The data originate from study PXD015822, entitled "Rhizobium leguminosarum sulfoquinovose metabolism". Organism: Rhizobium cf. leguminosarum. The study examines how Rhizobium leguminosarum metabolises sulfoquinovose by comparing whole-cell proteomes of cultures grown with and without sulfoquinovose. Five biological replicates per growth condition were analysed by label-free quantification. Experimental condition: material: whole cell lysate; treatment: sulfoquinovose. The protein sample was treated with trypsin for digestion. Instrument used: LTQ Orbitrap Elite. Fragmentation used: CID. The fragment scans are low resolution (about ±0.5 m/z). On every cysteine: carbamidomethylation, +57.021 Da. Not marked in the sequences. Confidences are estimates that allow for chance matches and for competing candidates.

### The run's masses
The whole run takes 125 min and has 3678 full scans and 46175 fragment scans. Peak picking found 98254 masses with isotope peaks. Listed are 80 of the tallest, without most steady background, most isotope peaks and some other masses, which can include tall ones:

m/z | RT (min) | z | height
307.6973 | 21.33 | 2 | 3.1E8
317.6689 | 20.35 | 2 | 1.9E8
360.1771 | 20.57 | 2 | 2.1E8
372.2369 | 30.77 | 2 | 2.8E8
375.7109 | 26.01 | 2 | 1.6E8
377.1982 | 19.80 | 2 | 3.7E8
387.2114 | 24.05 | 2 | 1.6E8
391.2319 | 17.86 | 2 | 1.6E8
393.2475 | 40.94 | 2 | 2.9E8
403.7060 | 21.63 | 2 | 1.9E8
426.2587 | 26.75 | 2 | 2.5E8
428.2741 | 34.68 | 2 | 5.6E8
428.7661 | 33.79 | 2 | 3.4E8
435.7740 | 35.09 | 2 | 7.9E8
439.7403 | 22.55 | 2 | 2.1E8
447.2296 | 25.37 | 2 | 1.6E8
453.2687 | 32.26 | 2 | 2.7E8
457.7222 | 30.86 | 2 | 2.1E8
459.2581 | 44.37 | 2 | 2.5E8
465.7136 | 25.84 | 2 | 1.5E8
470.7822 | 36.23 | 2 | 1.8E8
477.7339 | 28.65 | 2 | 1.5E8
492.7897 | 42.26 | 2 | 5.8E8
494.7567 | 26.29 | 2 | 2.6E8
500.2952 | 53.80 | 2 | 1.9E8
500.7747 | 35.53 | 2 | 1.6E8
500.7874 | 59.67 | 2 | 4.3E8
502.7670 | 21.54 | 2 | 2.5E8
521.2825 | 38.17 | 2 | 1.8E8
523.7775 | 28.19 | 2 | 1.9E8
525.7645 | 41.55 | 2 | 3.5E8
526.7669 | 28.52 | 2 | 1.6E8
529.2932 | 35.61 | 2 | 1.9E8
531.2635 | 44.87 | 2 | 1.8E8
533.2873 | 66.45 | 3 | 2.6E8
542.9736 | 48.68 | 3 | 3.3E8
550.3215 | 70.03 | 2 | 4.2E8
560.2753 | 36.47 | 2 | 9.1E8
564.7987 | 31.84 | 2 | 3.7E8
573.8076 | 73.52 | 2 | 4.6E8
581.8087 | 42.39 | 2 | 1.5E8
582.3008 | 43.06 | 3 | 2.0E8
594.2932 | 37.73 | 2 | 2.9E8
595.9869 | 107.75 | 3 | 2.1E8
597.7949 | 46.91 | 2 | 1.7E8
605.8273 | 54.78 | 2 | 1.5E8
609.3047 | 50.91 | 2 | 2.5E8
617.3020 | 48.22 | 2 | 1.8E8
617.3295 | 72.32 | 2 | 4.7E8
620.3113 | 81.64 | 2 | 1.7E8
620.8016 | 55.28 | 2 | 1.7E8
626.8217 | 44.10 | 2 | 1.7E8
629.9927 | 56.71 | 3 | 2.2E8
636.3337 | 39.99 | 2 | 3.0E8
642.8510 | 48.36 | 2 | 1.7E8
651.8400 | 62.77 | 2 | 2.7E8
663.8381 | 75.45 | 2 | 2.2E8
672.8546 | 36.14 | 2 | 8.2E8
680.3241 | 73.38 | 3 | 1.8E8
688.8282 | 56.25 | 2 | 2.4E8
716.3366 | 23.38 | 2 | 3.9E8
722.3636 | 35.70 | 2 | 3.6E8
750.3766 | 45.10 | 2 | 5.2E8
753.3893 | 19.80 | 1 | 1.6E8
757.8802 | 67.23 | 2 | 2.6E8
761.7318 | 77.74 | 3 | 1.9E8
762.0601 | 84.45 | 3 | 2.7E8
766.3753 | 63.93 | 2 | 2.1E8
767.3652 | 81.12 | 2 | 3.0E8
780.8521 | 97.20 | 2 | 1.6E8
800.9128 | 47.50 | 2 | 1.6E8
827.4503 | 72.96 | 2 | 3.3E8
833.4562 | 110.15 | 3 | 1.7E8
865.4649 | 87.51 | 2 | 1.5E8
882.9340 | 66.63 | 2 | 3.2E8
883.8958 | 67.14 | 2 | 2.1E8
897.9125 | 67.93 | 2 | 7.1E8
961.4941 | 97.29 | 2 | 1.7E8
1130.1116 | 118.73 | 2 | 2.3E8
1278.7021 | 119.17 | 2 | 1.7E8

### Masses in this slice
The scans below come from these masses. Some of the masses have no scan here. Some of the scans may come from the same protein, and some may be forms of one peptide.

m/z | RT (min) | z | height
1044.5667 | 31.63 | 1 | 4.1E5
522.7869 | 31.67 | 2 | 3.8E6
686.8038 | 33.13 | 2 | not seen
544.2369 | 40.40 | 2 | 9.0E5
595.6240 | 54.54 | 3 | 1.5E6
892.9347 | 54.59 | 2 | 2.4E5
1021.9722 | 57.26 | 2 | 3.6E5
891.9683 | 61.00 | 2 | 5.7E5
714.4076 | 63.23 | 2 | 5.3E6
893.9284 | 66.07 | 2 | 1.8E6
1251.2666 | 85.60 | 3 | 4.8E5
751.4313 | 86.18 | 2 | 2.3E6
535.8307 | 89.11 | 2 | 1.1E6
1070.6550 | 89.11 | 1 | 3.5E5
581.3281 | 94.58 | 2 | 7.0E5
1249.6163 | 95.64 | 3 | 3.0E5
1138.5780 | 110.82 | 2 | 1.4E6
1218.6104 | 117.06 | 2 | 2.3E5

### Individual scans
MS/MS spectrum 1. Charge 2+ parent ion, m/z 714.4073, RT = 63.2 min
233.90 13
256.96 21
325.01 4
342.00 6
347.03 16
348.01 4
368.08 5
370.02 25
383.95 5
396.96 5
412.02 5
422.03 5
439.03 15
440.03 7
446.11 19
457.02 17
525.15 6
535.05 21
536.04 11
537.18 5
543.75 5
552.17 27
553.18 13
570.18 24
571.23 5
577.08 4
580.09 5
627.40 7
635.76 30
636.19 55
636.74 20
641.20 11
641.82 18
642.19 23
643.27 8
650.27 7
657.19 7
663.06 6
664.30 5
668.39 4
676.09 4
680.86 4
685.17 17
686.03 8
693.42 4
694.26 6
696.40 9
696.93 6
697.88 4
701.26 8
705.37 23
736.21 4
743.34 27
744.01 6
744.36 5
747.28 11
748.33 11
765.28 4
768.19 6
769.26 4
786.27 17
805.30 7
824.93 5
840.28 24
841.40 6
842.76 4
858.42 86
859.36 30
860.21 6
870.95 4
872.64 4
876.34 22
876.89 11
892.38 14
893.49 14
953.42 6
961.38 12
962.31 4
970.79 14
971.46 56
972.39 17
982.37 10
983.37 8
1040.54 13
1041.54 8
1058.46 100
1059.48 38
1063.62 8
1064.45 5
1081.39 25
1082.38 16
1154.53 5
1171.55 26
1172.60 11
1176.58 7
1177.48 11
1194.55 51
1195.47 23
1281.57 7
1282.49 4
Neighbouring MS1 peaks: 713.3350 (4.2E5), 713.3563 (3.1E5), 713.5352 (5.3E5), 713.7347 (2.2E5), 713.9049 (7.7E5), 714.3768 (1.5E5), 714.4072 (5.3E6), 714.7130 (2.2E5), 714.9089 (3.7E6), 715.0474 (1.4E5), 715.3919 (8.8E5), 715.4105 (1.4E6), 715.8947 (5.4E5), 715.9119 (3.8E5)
Peak labels: 233.90 = y2; 347.03 = y3; 446.11 = y4; 642.19 = y6; 743.34 = y7; 858.42 = y8; 971.46 = y9; 1058.46 = y10; 1171.55 = y11; 650.27 = y12++; 256.96 = b3; 370.02 = b4; 457.02 = b5; 570.18 = b6; 685.17 = b7; 786.27 = b8; 982.37 = b10; 1081.39 = b11; 1194.55 = b12; 953.42 = y9-H2O; 1154.53 = y11-NH3; 439.03 = b5-H2O; 552.17 = b6-H2O; 768.19 = b8-H2O; 1176.58 = b12-H2O; 1177.48 = b12-NH3; 342.00 = a4; 657.19 = a7; 705.37 = precursor-H2O++; 571.23 = b6 iso1; 643.27 = y6 iso1; 686.03 = b7 iso1; 859.36 = y8 iso1; 972.39 = y9 iso1; 1059.48 = y10 iso1; 1082.38 = b11 iso1; 1172.60 = y11 iso1; 1195.47 = b12 iso1
First choice: AGQISLDTPVVISK
Est. probability: 99%
Source protein: D-alanyl-D-alanine carboxypeptidase (HLI17_23845, A0A7Y2W7C3, Rhizobium laguerreae)

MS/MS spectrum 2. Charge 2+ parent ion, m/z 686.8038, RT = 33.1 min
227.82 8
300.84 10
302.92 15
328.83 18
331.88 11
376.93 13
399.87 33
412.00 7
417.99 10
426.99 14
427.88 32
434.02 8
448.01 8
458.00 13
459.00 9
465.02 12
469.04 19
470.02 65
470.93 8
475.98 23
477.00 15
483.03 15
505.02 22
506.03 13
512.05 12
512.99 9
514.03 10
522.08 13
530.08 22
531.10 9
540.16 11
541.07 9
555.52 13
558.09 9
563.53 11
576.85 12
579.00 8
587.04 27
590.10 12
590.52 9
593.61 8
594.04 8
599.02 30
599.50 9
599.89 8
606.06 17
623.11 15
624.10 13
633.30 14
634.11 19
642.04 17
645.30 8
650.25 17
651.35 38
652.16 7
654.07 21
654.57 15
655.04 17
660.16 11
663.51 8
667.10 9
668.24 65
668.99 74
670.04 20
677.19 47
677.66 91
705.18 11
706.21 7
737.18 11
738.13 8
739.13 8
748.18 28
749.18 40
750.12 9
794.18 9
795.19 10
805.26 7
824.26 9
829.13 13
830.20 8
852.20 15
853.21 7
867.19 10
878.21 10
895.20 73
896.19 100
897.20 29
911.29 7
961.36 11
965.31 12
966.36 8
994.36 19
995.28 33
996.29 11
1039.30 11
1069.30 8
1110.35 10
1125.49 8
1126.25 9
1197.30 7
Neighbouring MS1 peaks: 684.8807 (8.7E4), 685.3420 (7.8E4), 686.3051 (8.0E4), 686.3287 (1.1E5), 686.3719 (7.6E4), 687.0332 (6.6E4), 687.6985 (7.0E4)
Peak labels: 302.92 = y2; 417.99 = y3; 505.02 = y4; 748.18 = y6; 895.20 = y7; 994.36 = y8; 1125.49 = y9; 599.02 = y10++; 376.93 = b4; 475.98 = b5; 623.11 = b6; 878.21 = y7-NH3; 227.82 = b3-H2O; 458.00 = b5-H2O; 448.01 = a5 or y7++; 633.30 = y5 or y11-H2O++; 677.66 = precursor-NH3++
First choice: SSAMVFDQSDQR at M+2
Est. probability: 95%
Source protein: Bacterial conjugation TrbI-like family protein (DLJ82_7501, A0A2Z4YRI8, Rhizobium leguminosarum)

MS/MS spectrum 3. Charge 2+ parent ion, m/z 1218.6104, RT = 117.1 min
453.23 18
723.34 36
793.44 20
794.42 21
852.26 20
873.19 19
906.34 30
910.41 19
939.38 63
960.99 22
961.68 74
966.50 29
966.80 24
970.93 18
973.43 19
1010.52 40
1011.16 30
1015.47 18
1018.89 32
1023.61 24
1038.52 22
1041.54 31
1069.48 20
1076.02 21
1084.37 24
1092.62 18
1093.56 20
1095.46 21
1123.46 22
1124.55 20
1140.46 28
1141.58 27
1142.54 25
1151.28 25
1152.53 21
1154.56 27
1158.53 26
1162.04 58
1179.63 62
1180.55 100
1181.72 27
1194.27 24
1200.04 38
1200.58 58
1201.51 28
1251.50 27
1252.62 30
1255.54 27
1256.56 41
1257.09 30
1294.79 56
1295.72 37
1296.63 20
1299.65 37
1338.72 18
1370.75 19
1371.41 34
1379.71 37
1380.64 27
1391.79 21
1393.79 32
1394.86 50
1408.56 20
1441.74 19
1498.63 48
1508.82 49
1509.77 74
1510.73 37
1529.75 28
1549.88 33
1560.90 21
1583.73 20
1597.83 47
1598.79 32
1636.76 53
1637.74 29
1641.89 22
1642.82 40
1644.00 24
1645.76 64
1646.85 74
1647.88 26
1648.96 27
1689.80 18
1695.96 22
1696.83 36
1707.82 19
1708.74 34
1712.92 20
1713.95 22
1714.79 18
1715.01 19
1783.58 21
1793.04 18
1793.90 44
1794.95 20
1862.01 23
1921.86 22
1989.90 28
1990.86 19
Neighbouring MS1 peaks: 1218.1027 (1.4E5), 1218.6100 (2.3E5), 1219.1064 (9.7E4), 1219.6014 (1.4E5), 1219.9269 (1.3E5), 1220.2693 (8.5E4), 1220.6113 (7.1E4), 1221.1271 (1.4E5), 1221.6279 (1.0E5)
Peak labels: 723.34 = y6; 852.26 = y7; 939.38 = y8; 1010.52 = y9; 1123.46 = y10; 1251.50 = y11; 1379.71 = y12; 1549.88 = y14; 1636.76 = y15; 1707.82 = y16; 1921.86 = y18; 961.68 = y18++; 1583.73 = b16; 1712.92 = b17; 1689.80 = y16-H2O; 1038.52 = b11-H2O; 1695.96 = b17-NH3; 1380.64 = y12 iso1; 1637.74 = y15 iso1; 1713.95 = b17 iso1
First choice: EIAAETIASGIQQLASEAFQDSR at M+1
Est. probability: 90%
Also possible: EIAAETIASGIQQLGTEAFQDSR at M+1 (5%)
Different peptides fit this precursor.
Source protein: Bacterial conjugation TrbI-like family protein (DLJ82_7501, A0A2Z4YRI8, Rhizobium leguminosarum)

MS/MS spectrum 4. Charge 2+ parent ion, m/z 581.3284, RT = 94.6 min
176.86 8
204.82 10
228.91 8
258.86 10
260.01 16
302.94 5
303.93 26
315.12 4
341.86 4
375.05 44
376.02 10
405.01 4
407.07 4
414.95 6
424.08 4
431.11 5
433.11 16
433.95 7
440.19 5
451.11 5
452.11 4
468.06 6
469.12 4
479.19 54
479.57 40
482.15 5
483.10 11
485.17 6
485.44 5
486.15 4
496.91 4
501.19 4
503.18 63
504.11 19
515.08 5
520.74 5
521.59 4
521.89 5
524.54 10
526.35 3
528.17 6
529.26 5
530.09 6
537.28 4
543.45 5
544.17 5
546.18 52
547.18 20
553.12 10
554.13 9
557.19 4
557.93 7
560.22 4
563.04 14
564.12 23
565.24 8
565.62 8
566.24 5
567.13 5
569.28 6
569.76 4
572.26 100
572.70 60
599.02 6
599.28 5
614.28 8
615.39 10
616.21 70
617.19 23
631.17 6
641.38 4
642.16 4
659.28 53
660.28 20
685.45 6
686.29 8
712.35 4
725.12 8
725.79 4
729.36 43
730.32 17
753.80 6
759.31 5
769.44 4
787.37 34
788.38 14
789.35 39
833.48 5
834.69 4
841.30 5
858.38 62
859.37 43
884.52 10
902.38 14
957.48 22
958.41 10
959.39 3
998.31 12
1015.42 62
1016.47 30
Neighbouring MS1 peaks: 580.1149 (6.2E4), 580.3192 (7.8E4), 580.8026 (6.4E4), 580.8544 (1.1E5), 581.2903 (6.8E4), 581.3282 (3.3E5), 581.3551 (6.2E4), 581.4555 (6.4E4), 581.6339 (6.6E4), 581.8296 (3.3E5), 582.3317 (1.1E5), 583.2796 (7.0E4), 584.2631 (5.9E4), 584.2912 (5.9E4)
Peak labels: 260.01 = y2; 375.05 = y3; 503.18 = y4; 616.21 = y5; 729.36 = y6; 858.38 = y7; 957.48 = y8; 479.19 = y8++; 303.93 = b3; 433.11 = b4; 546.18 = b5; 659.28 = b6; 787.37 = b7; 902.38 = b8; 1015.42 = b9; 485.17 = y4-H2O; 599.28 = y5-NH3; 712.35 = y6-NH3; 528.17 = b5-H2O; 176.86 = a2; 759.31 = a7; 572.26 = precursor-H2O++; 376.02 = y3 iso1; 504.11 = y4 iso1; 547.18 = b5 iso1; 617.19 = y5 iso1; 660.28 = b6 iso1; 730.32 = y6 iso1; 788.38 = b7 iso1; 859.37 = y7 iso1; 958.41 = y8 iso1; 1016.47 = b9 iso1
First choice: GFVELLQDLK
Est. probability: 99%
Source protein: Creatinine amidohydrolase family protein (DLJ82_4832, A0A2Z4YQ21, Rhizobium leguminosarum)

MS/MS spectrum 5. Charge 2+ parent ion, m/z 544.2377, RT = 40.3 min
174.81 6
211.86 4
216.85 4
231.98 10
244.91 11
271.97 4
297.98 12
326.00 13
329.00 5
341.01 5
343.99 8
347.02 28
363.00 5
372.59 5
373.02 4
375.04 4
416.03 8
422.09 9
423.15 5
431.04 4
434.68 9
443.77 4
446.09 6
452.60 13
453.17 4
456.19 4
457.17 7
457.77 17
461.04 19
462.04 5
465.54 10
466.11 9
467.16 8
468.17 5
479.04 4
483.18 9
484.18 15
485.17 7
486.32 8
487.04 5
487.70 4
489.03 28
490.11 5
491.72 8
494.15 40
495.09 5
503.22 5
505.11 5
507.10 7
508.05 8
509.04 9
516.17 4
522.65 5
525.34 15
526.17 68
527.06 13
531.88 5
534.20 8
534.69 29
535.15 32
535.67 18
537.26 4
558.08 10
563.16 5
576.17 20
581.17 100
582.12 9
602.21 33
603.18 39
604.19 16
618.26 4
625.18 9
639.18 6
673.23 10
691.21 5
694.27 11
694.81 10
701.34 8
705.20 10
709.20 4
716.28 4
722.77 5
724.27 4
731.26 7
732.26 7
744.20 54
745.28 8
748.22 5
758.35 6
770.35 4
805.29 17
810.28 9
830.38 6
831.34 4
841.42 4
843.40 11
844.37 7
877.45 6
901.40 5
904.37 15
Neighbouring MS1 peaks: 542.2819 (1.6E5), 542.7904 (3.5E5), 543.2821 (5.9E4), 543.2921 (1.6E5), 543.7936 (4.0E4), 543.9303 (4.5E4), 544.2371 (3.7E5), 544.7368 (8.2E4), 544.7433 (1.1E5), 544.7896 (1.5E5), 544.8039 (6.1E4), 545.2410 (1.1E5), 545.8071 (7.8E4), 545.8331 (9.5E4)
Peak labels: 231.98 = y2; 347.02 = y3; 494.15 = y4; 581.17 = y5; 744.20 = y6; 843.40 = y7; 422.09 = y7++; 244.91 = b2; 343.99 = b3; 507.10 = b4; 563.16 = y5-H2O; 326.00 = b3-H2O; 489.03 = b4-H2O; 576.17 = b5-H2O; 535.15 = precursor-H2O++; 490.11 = b4-H2O iso1; 495.09 = y4 iso1; 582.12 = y5 iso1; 745.28 = y6 iso1; 844.37 = y7 iso1
First choice: EDVYSFDGR
Est. probability: 99%
Source protein: a variant or close relative of Bacterial conjugation TrbI-like family protein (DLJ82_7501, A0A2Z4YRI8, Rhizobium leguminosarum)

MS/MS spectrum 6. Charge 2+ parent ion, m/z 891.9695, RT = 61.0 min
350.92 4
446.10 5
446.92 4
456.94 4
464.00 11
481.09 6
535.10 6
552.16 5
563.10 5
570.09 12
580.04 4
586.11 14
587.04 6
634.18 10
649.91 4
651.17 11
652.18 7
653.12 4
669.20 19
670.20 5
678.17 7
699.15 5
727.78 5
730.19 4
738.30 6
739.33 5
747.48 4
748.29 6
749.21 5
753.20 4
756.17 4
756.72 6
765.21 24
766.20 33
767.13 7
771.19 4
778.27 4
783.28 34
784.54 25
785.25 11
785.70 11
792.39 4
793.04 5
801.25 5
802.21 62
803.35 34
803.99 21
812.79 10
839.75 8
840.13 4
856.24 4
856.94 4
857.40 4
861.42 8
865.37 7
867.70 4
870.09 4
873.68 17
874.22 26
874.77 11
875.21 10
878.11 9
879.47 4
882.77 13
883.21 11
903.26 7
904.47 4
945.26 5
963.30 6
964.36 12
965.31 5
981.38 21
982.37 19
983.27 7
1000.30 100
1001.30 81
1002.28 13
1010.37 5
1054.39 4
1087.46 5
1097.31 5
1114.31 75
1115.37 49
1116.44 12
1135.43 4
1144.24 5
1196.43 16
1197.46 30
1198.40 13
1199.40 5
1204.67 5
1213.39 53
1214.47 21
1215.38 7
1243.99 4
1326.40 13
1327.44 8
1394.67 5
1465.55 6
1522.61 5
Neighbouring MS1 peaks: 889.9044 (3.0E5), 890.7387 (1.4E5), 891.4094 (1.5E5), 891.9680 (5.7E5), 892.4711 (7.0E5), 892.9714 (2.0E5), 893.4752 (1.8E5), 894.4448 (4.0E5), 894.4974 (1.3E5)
Peak labels: 446.10 = y4; 802.21 = y8; 903.26 = y9; 1000.30 = y10; 1114.31 = y11; 1213.39 = y12; 1326.40 = y13; 727.78 = y14++; 756.17 = y15++; 812.79 = y16++; 856.24 = y17++; 570.09 = b6; 669.20 = b7; 783.28 = b8; 981.38 = b10; 1135.43 = b12; 785.25 = y8-NH3; 1097.31 = y11-NH3; 1196.43 = y12-NH3; 803.99 = y16-H2O++; 552.16 = b6-H2O; 651.17 = b7-H2O; 765.21 = b8-H2O; 766.20 = b8-NH3; 963.30 = b10-H2O; 964.36 = b10-NH3; 882.77 = precursor-H2O++; 670.20 = b7 iso1; 767.13 = b8-NH3 iso1; 803.35 = y8 iso1; 965.31 = b10-NH3 iso1; 1001.30 = y10 iso1; 1115.37 = y11 iso1; 1214.47 = y12 iso1; 1327.44 = y13 iso1
First choice: ASIGQIVNPTPGSDALSR
Est. probability: 99%
Source protein: DUF58 domain-containing protein (BMW22_03020, A0A1L3Z5B0, Rhizobium leguminosarum)

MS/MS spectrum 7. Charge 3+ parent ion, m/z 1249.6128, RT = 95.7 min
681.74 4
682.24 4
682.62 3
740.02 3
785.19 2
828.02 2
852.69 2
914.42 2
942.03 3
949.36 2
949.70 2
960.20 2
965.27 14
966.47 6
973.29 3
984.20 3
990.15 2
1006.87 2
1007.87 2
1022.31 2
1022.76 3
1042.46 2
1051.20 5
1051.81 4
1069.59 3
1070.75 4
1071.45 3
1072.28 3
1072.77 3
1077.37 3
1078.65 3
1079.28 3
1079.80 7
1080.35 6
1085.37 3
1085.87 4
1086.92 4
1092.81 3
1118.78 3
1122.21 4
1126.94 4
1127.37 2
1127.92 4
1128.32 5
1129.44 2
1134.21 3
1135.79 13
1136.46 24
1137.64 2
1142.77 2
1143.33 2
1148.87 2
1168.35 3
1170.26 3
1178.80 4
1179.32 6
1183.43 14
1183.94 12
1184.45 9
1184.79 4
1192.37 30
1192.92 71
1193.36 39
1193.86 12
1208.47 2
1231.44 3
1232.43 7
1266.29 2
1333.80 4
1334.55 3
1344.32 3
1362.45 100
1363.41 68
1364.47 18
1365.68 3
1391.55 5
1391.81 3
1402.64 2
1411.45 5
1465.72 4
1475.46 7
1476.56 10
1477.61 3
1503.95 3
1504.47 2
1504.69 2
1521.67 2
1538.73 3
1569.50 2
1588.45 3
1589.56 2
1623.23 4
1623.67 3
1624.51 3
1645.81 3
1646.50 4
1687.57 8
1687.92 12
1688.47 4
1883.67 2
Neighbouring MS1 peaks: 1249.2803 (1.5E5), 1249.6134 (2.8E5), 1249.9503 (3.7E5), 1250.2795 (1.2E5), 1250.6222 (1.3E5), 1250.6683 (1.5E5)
Peak labels: 965.27 = y9; 1080.35 = y10; 1208.47 = y11; 1362.45 = y13; 1411.45 = b12; 1079.28 = b19++; 1136.46 = b20++; 1192.92 = b21++; 1623.23 = b30++; 1687.57 = b31++; 1183.43 = b21-H2O++; 1363.41 = y13 iso1
First choice: VQSPYIQPMDHDPQFVFAGLIPGQDPQPAAQPEK at M+1
Est. probability: 85%
Also possible: something else (15%)

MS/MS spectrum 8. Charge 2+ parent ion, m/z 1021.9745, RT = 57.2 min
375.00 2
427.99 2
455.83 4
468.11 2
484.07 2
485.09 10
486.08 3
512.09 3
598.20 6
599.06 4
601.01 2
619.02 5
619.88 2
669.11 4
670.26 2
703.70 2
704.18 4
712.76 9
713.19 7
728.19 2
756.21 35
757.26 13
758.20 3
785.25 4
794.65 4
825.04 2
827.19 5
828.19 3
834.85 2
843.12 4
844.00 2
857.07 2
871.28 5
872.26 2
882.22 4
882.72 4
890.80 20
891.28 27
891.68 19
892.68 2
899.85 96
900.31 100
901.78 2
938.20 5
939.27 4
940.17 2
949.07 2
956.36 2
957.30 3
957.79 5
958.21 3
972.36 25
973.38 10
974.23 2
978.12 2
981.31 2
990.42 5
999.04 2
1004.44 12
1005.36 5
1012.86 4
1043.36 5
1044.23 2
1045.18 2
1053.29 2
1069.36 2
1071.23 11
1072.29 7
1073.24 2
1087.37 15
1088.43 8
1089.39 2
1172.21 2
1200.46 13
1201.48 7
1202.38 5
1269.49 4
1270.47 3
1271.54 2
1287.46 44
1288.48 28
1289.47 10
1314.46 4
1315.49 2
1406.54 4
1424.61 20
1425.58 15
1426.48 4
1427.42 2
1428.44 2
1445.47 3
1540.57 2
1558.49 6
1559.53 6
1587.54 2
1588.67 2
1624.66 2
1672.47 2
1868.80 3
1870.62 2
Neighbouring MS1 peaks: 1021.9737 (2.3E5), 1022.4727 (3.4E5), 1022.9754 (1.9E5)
Peak labels: 485.09 = y5; 598.20 = y6; 669.11 = y7; 871.28 = y9; 972.36 = y10; 1087.37 = y11; 1200.46 = y12; 1287.46 = y13; 1424.61 = y14; 712.76 = y14++; 900.31 = y17++; 957.30 = y18++; 619.02 = b5; 843.12 = b7; 956.36 = b8; 1071.23 = b9; 1445.47 = b13; 1558.49 = b14; 1672.47 = b16; 1868.80 = b18; 468.11 = y5-NH3; 1069.36 = y11-H2O; 1406.54 = y14-H2O; 890.80 = y17-H2O++; 601.01 = b5-H2O; 938.20 = b8-H2O; 1053.29 = b9-H2O; 1540.57 = b14-H2O; 728.19 = a6; 756.21 = y8 or b6; 1012.86 = precursor-H2O++; 486.08 = y5 iso1; 619.88 = b5 iso1; 670.26 = y7 iso1; 844.00 = b7 iso1; 872.26 = y9 iso1; 973.38 = y10 iso1; 1072.29 = b9 iso1; 1088.43 = y11 iso1; 1201.48 = y12 iso1; 1288.48 = y13 iso1; 1425.58 = y14 iso1; 1559.53 = b14 iso1
First choice: [+42.0106]-SDPNYHSLDTDSAIGGPVR
Est. probability: 99%
Source protein: Bacterial conjugation TrbI-like family protein (DLJ82_7501, A0A2Z4YRI8, Rhizobium leguminosarum)

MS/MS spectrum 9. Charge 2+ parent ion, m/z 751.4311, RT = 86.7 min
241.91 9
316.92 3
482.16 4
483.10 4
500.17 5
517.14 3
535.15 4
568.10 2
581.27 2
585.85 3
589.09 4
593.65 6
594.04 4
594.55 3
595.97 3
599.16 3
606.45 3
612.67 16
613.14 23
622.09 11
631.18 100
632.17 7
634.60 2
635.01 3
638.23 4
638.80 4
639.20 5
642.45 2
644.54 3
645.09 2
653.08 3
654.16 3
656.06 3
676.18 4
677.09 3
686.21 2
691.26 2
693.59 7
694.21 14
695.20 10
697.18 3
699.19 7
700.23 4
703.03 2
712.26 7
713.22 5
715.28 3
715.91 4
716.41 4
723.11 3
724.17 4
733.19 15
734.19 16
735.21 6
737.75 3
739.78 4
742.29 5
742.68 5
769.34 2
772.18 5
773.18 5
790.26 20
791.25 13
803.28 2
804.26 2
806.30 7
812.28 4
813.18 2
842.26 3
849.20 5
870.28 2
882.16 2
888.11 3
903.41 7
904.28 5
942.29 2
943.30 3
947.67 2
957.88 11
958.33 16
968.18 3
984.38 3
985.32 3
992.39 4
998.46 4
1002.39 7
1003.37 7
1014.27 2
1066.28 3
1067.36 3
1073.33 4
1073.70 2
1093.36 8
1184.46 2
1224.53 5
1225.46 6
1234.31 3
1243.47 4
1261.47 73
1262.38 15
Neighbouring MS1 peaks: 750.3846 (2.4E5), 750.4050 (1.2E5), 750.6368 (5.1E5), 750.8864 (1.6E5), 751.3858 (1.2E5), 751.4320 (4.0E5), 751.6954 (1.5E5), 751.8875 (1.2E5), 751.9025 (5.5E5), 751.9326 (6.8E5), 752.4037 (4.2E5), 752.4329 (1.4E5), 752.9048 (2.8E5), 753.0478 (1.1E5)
Peak labels: 517.14 = y5; 632.17 = y6; 733.19 = y7; 790.26 = y8; 903.41 = y9; 1002.39 = y10; 599.16 = b6; 712.26 = b7; 769.34 = b8; 870.28 = b9; 715.28 = y7-H2O; 773.18 = y8-NH3; 984.38 = y10-H2O; 482.16 = b5-H2O; 581.27 = b6-H2O; 694.21 = b7-H2O; 791.25 = y8 iso1; 904.28 = y9 iso1
First choice: TLVSVVLGTDSLAAR
Est. probability: 50%
Also possible: TIVSVVLGTDSLAAR (50%)
Leucine and isoleucine cannot be told apart here.
Source protein: D-alanyl-D-alanine carboxypeptidase (HLI17_23845, A0A7Y2W7C3, Rhizobium laguerreae)

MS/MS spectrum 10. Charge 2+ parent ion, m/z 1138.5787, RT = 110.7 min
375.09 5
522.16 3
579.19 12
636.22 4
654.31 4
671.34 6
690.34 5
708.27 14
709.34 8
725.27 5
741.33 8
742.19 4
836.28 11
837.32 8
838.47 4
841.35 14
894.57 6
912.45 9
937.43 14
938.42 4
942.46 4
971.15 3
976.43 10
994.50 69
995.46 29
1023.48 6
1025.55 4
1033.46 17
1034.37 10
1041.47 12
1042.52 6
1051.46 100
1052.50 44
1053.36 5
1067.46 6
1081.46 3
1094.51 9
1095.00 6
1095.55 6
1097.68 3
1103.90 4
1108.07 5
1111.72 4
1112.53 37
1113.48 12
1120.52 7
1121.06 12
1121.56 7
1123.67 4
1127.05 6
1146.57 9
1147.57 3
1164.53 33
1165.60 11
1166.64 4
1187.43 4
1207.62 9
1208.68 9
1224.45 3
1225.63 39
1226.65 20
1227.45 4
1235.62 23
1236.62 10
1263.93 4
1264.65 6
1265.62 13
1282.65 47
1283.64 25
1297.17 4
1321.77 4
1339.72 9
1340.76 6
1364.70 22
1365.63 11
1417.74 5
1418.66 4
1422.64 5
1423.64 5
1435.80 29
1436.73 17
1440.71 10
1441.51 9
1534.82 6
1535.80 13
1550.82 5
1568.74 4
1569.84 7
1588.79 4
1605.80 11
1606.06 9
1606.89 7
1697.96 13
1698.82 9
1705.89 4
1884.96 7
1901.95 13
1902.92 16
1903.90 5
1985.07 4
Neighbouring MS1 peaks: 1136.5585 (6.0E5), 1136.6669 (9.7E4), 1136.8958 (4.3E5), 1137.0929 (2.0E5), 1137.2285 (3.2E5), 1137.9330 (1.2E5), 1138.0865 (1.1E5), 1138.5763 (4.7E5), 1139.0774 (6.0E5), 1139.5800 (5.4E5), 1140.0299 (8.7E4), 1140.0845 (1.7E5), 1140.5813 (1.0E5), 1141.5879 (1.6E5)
Peak labels: 375.09 = y3; 522.16 = y4; 579.19 = y5; 708.27 = y6; 836.28 = y7; 937.43 = y8; 994.50 = y9; 1051.46 = y10; 1164.53 = y11; 1235.62 = y12; 1364.70 = y13; 1435.80 = y14; 1534.82 = y15; 1605.80 = y16; 1095.00 = y22++; 671.34 = b7; 841.35 = b9; 912.45 = b10; 1041.47 = b11; 1112.53 = b12; 1225.63 = b13; 1282.65 = b14; 1339.72 = b15; 1440.71 = b16; 1568.74 = b17; 1697.96 = b18; 1901.95 = b20; 690.34 = y6-H2O; 976.43 = y9-H2O; 1033.46 = y10-H2O; 1146.57 = y11-H2O; 1417.74 = y14-H2O; 1588.79 = y16-NH3; 654.31 = b7-NH3; 725.27 = b8-NH3; 894.57 = b10-H2O; 1023.48 = b11-H2O; 1094.51 = b12-H2O; 1207.62 = b13-H2O; 1208.68 = b13-NH3; 1264.65 = b14-H2O; 1265.62 = b14-NH3; 1321.77 = b15-H2O; 1422.64 = b16-H2O; 1423.64 = b16-NH3; 1550.82 = b17-H2O; 1884.96 = b20-NH3; 709.34 = y6 iso1; 938.42 = y8 iso1; 995.46 = y9 iso1; 1034.37 = y10-H2O iso1; 1042.52 = b11 iso1; 1052.50 = y10 iso1; 1113.48 = b12 iso1; 1165.60 = y11 iso1; 1226.65 = b13 iso1; 1236.62 = y12 iso1; 1283.64 = b14 iso1; 1340.76 = b15 iso1; 1365.63 = y13 iso1; 1436.73 = y14 iso1; 1698.82 = b18 iso1; 1902.92 = b20 iso1
First choice: SANDIAVAVAEAIGGTQEGFVTR
Est. probability: 99%
Source protein: D-alanyl-D-alanine carboxypeptidase (HLI17_23845, A0A7Y2W7C3, Rhizobium laguerreae)

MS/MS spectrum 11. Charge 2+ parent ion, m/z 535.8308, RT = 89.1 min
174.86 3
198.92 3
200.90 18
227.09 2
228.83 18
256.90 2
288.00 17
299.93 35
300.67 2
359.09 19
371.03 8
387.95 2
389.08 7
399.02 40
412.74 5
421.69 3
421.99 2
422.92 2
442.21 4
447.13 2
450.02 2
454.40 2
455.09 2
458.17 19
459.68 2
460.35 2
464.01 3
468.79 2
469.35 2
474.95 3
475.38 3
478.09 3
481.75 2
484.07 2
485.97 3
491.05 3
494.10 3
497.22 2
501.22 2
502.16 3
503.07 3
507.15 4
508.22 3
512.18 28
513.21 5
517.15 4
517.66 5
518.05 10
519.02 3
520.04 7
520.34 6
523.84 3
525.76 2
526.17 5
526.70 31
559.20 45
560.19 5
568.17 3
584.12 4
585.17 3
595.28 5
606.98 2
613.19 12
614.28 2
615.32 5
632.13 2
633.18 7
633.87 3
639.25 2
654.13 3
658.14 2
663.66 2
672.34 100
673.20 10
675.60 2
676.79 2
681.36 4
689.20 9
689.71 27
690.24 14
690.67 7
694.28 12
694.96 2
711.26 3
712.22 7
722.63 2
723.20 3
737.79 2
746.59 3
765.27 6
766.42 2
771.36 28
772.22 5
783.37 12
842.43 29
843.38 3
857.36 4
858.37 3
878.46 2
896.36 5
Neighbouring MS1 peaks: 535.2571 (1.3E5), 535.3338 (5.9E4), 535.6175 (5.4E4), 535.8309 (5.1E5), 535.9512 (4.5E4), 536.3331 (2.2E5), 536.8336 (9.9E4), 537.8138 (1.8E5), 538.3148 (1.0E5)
Peak labels: 288.00 = y2; 359.09 = y3; 458.17 = y4; 559.20 = y5; 672.34 = y6; 771.36 = y7; 842.43 = y8; 228.83 = b2; 299.93 = b3; 399.02 = b4; 512.18 = b5; 613.19 = b6; 712.22 = b7; 783.37 = b8; 896.36 = b9; 595.28 = b6-H2O; 694.28 = b7-H2O; 765.27 = b8-H2O; 878.46 = b9-H2O; 200.90 = a2; 526.70 = precursor-H2O++; 513.21 = b5 iso1; 560.19 = y5 iso1; 614.28 = b6 iso1; 673.20 = y6 iso1; 766.42 = b8-H2O iso1; 772.22 = y7 iso1; 843.38 = y8 iso1
First choice: DLAVLTVALR
Est. probability: 99%
Source protein: D-alanyl-D-alanine carboxypeptidase (HLI17_23845, A0A7Y2W7C3, Rhizobium laguerreae)

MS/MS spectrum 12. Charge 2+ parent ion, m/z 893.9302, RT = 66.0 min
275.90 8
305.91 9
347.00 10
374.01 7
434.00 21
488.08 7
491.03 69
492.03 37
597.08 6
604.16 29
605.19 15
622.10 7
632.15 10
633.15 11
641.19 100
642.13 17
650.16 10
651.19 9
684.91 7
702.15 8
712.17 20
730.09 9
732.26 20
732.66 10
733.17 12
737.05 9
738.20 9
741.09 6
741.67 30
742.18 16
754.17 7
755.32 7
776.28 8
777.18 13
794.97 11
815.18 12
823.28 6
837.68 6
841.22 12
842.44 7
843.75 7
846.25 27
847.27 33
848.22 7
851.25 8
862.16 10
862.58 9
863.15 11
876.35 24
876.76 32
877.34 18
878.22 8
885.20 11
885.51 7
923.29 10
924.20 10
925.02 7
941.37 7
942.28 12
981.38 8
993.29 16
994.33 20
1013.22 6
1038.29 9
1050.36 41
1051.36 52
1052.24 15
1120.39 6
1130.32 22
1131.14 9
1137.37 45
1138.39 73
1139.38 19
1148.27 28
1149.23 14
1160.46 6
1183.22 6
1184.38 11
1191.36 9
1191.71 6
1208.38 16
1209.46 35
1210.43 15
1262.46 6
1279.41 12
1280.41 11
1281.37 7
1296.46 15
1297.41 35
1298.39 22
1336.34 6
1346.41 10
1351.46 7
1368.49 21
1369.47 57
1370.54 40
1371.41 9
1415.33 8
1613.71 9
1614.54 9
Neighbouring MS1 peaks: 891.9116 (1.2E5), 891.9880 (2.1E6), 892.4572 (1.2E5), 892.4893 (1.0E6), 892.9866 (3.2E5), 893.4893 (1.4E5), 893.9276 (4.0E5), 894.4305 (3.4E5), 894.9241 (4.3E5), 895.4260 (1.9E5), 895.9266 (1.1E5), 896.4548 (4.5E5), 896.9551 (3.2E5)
Peak labels: 275.90 = y2; 347.00 = y3; 434.00 = y4; 491.03 = y5; 604.16 = y6; 732.26 = y7; 846.25 = y8; 993.29 = y9; 1050.36 = y10; 1137.37 = y11; 1208.38 = y12; 1368.49 = y13; 684.91 = y13++; 741.67 = y14++; 843.75 = y16++; 305.91 = b3; 650.16 = b6; 737.05 = b7; 941.37 = b9; 1183.22 = b11; 1296.46 = b12; 488.08 = y9-H2O++; 1120.39 = y11-NH3; 1191.36 = y12-NH3; 1351.46 = y13-NH3; 632.15 = b6-H2O; 923.29 = b9-H2O; 1038.29 = b10-NH3; 1279.41 = b12-NH3; 1336.34 = b13-NH3; 622.10 = a6; 605.19 = y6 iso1; 1280.41 = b12-NH3 iso1
First choice: TGFICASGFNQIGSATR
Est. probability: 99%
Source protein: D-alanyl-D-alanine carboxypeptidase (HLI17_23845, A0A7Y2W7C3, Rhizobium laguerreae)

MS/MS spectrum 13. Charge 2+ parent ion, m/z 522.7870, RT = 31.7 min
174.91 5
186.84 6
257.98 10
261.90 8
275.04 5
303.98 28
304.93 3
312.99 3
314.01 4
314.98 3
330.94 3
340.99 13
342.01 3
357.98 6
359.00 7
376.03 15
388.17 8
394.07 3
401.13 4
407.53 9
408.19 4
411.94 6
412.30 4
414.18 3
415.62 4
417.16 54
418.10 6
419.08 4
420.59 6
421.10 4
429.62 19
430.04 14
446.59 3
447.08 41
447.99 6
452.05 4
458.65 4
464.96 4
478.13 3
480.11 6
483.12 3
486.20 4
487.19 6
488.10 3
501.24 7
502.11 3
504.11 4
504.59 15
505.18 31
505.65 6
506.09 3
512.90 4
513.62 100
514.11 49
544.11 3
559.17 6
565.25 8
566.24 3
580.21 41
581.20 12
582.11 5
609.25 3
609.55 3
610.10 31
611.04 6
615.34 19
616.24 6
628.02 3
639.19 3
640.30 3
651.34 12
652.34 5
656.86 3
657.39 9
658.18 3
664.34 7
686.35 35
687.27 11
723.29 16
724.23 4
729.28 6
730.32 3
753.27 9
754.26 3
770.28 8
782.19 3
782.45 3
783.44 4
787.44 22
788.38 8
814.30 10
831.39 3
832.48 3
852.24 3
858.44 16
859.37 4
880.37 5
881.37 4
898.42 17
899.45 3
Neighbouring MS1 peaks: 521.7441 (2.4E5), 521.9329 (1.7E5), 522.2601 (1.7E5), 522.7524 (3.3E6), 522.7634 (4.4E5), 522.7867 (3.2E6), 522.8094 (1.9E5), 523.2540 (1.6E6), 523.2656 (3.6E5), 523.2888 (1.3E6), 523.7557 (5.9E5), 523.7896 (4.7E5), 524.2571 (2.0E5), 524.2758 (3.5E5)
Peak labels: 275.04 = y2; 388.17 = y3; 501.24 = y4; 615.34 = y5; 686.35 = y6; 787.44 = y7; 858.44 = y8; 429.62 = y8++; 257.98 = b3; 544.11 = b6; 657.39 = b7; 770.28 = b8; 898.42 = b9; 340.99 = b4-H2O; 640.30 = b7-NH3; 753.27 = b8-NH3; 880.37 = b9-H2O; 513.62 = precursor-H2O++; 502.11 = y4 iso1; 616.24 = y5 iso1; 687.27 = y6 iso1; 754.26 = b8-NH3 iso1; 788.38 = y7 iso1; 859.37 = y8 iso1; 899.45 = b9 iso1
First choice: ADATANLLQK
Est. probability: 99%
Source protein: D-alanyl-D-alanine carboxypeptidase (HLI17_23845, A0A7Y2W7C3, Rhizobium laguerreae)

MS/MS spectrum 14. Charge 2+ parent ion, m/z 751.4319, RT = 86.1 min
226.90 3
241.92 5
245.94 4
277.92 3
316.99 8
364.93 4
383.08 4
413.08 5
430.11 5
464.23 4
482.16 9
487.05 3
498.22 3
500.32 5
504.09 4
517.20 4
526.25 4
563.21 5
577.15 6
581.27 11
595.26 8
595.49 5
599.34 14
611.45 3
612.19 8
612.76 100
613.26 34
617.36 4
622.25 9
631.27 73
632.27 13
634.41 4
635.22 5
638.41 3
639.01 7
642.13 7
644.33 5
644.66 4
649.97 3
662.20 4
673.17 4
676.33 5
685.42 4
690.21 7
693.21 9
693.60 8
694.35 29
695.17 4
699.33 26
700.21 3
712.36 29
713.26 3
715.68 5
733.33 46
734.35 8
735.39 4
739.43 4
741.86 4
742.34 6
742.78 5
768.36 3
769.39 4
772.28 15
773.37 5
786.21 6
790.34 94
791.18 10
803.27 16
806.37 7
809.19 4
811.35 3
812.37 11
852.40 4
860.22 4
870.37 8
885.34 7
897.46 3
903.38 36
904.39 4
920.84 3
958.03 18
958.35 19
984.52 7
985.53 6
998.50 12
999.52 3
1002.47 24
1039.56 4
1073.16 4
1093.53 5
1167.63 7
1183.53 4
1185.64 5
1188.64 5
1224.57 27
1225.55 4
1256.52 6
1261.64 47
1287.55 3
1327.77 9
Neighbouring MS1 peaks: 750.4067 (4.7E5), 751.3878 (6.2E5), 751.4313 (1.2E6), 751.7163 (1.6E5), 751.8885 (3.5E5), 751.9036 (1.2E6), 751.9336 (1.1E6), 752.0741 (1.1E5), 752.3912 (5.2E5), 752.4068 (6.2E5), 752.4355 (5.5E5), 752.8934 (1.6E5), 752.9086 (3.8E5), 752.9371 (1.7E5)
Peak labels: 517.20 = y5; 632.27 = y6; 733.33 = y7; 790.34 = y8; 903.38 = y9; 1002.47 = y10; 1188.64 = y12; 644.33 = y13++; 599.34 = b6; 712.36 = b7; 769.39 = b8; 870.37 = b9; 1185.64 = b12; 1327.77 = b14; 772.28 = y8-H2O; 885.34 = y9-H2O; 984.52 = y10-H2O; 383.08 = b4-H2O; 482.16 = b5-H2O; 581.27 = b6-H2O; 694.35 = b7-H2O; 852.40 = b9-H2O; 1167.63 = b12-H2O; 695.17 = b7-H2O iso1; 713.26 = b7 iso1; 734.35 = y7 iso1; 791.18 = y8 iso1; 904.39 = y9 iso1
First choice: TLVSVVLGTDSLAAR
Est. probability: 50%
Also possible: TIVSVVLGTDSLAAR (50%)
Leucine and isoleucine cannot be told apart here.
Source protein: D-alanyl-D-alanine carboxypeptidase (HLI17_23845, A0A7Y2W7C3, Rhizobium laguerreae)

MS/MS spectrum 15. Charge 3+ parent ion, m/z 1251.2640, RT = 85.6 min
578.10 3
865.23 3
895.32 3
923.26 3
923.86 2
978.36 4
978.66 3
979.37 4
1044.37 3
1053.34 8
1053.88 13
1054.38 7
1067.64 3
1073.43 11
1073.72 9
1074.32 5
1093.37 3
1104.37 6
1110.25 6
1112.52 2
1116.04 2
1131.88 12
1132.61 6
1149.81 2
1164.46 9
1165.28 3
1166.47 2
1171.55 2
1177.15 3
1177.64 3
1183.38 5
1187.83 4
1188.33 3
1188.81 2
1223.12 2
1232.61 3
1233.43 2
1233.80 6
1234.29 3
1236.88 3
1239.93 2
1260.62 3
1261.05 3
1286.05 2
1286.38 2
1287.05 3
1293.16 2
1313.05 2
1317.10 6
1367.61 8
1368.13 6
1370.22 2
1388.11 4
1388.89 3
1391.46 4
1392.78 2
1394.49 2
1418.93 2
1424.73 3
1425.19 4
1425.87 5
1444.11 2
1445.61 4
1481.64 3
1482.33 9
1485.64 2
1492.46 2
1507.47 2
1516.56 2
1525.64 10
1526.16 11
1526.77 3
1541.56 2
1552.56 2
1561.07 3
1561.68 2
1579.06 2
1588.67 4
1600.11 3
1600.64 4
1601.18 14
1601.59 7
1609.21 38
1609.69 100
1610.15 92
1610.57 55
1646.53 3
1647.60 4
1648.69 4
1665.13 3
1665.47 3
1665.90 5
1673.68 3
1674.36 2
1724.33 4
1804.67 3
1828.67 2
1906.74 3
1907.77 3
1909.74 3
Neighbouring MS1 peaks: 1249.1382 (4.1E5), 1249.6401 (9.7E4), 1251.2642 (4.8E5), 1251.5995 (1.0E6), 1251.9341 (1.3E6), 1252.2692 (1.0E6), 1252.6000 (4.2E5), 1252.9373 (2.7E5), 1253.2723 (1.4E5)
Peak labels: 978.36 = y9; 1164.46 = y11; 1053.88 = y20++; 1131.88 = y21++; 1367.61 = y26++; 1424.73 = y27++; 1525.64 = y29++; 1609.69 = y31++; 1073.43 = y31+++; 1165.28 = y11 iso1
First choice: GFTTQPASNDTLGSLRPYGPGQDQVADITADICSAK
Est. probability: 99%
Source protein: D-alanyl-D-alanine carboxypeptidase (HLI17_23845, A0A7Y2W7C3, Rhizobium laguerreae)

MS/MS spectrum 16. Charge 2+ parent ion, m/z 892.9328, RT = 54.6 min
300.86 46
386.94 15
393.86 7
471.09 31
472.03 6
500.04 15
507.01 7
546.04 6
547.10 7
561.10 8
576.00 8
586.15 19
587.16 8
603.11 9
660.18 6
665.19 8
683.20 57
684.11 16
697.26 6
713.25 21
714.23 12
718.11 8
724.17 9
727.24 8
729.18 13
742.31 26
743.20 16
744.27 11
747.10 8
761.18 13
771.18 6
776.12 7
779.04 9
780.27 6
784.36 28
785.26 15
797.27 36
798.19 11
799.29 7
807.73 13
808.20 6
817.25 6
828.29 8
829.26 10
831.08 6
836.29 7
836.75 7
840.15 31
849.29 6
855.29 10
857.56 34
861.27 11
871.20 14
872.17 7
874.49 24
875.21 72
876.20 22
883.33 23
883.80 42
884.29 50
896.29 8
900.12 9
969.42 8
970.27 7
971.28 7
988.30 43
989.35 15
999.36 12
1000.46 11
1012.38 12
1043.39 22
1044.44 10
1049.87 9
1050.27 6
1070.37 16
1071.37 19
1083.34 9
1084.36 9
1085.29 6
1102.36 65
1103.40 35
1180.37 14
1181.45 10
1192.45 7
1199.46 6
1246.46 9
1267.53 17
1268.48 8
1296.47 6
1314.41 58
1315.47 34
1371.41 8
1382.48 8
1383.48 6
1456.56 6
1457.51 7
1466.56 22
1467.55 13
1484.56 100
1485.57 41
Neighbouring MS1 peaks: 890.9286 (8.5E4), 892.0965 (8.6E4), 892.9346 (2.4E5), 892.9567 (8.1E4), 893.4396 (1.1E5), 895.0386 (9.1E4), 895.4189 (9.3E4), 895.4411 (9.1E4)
Peak labels: 300.86 = y3; 471.09 = y5; 586.15 = y6; 683.20 = y7; 797.27 = y8; 896.29 = y9; 1043.39 = y10; 1180.37 = y11; 1267.53 = y12; 1382.48 = y13; 807.73 = y15++; 836.29 = y16++; 988.30 = b9; 1102.36 = b10; 1199.46 = b11; 1314.41 = b12; 1371.41 = b13; 1484.56 = b14; 665.19 = y7-H2O; 500.04 = b5-H2O; 724.17 = b7-H2O; 871.20 = b8-H2O; 1296.47 = b12-H2O; 861.27 = a8; 1456.56 = a14; 742.31 = b7 or y14++; 1466.56 = b14-H2O or y14-NH3; 883.80 = precursor-H2O++; 472.03 = y5 iso1; 684.11 = y7 iso1; 798.19 = y8 iso1; 872.17 = b8-H2O iso1; 989.35 = b9 iso1; 1044.44 = y10 iso1; 1103.40 = b10 iso1; 1181.45 = y11 iso1; 1268.48 = y12 iso1; 1315.47 = b12 iso1; 1383.48 = y13 iso1; 1485.57 = b14 iso1
First choice: LGMTDSHFVNPN[+0.9840]GLPGK
Est. probability: 98%
Source protein: D-alanyl-D-alanine carboxypeptidase (HLI17_23845, A0A7Y2W7C3, Rhizobium laguerreae)

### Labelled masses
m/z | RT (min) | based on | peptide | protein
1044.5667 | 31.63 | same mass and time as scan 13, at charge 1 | ADATANLLQK | D-alanyl-D-alanine carboxypeptidase (A0A7Y2W7C3)
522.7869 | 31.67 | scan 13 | ADATANLLQK | D-alanyl-D-alanine carboxypeptidase (A0A7Y2W7C3)
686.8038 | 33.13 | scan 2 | SSAMVFDQSDQR at M+2 | Bacterial conjugation TrbI-like family protein (A0A2Z4YRI8)
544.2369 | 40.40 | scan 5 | EDVYSFDGR | a variant or close relative of Bacterial conjugation TrbI-like family protein (A0A2Z4YRI8)
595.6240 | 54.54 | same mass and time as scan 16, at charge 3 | LGMTDSHFVNPN[+0.9840]GLPGK | D-alanyl-D-alanine carboxypeptidase (A0A7Y2W7C3)
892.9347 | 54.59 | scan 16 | LGMTDSHFVNPN[+0.9840]GLPGK | D-alanyl-D-alanine carboxypeptidase (A0A7Y2W7C3)
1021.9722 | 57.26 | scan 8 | [+42.0106]-SDPNYHSLDTDSAIGGPVR | Bacterial conjugation TrbI-like family protein (A0A2Z4YRI8)
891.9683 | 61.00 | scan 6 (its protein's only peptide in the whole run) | ASIGQIVNPTPGSDALSR | DUF58 domain-containing protein (A0A1L3Z5B0) (rests on one peptide)
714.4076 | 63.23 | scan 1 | AGQISLDTPVVISK | D-alanyl-D-alanine carboxypeptidase (A0A7Y2W7C3)
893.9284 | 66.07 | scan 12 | TGFICASGFNQIGSATR | D-alanyl-D-alanine carboxypeptidase (A0A7Y2W7C3)
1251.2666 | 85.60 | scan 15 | GFTTQPASNDTLGSLRPYGPGQDQVADITADICSAK | D-alanyl-D-alanine carboxypeptidase (A0A7Y2W7C3)
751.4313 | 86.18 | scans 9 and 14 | TLVSVVLGTDSLAAR (I or L uncertain) | D-alanyl-D-alanine carboxypeptidase (A0A7Y2W7C3)
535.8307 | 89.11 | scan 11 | DLAVLTVALR | D-alanyl-D-alanine carboxypeptidase (A0A7Y2W7C3)
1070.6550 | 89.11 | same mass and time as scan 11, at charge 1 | DLAVLTVALR | D-alanyl-D-alanine carboxypeptidase (A0A7Y2W7C3)
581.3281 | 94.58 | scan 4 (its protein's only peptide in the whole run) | GFVELLQDLK | Creatinine amidohydrolase family protein (A0A2Z4YQ21) (rests on one peptide)
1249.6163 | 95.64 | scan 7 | VQSPYIQPMDHDPQFVFAGLIPGQDPQPAAQPEK at M+1 | -
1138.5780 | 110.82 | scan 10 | SANDIAVAVAEAIGGTQEGFVTR | D-alanyl-D-alanine carboxypeptidase (A0A7Y2W7C3)
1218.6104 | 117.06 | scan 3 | EIAAETIASGIQQLASEAFQDSR at M+1 | Bacterial conjugation TrbI-like family protein (A0A2Z4YRI8)

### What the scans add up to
- Scans 1, 9, 10, 11, 12, 13, 14, 15 and 16: 8 peptides of D-alanyl-D-alanine carboxypeptidase (HLI17_23845, A0A7Y2W7C3, Rhizobium laguerreae). These scans cover residues 77-90, 121-143, 151-167, 175-184, 224-240 and 244-304 of its 377 residues.
- Scans 2, 3, 5 and 8: 4 peptides of Bacterial conjugation TrbI-like family protein (DLJ82_7501, A0A2Z4YRI8, Rhizobium leguminosarum) or of its close relatives.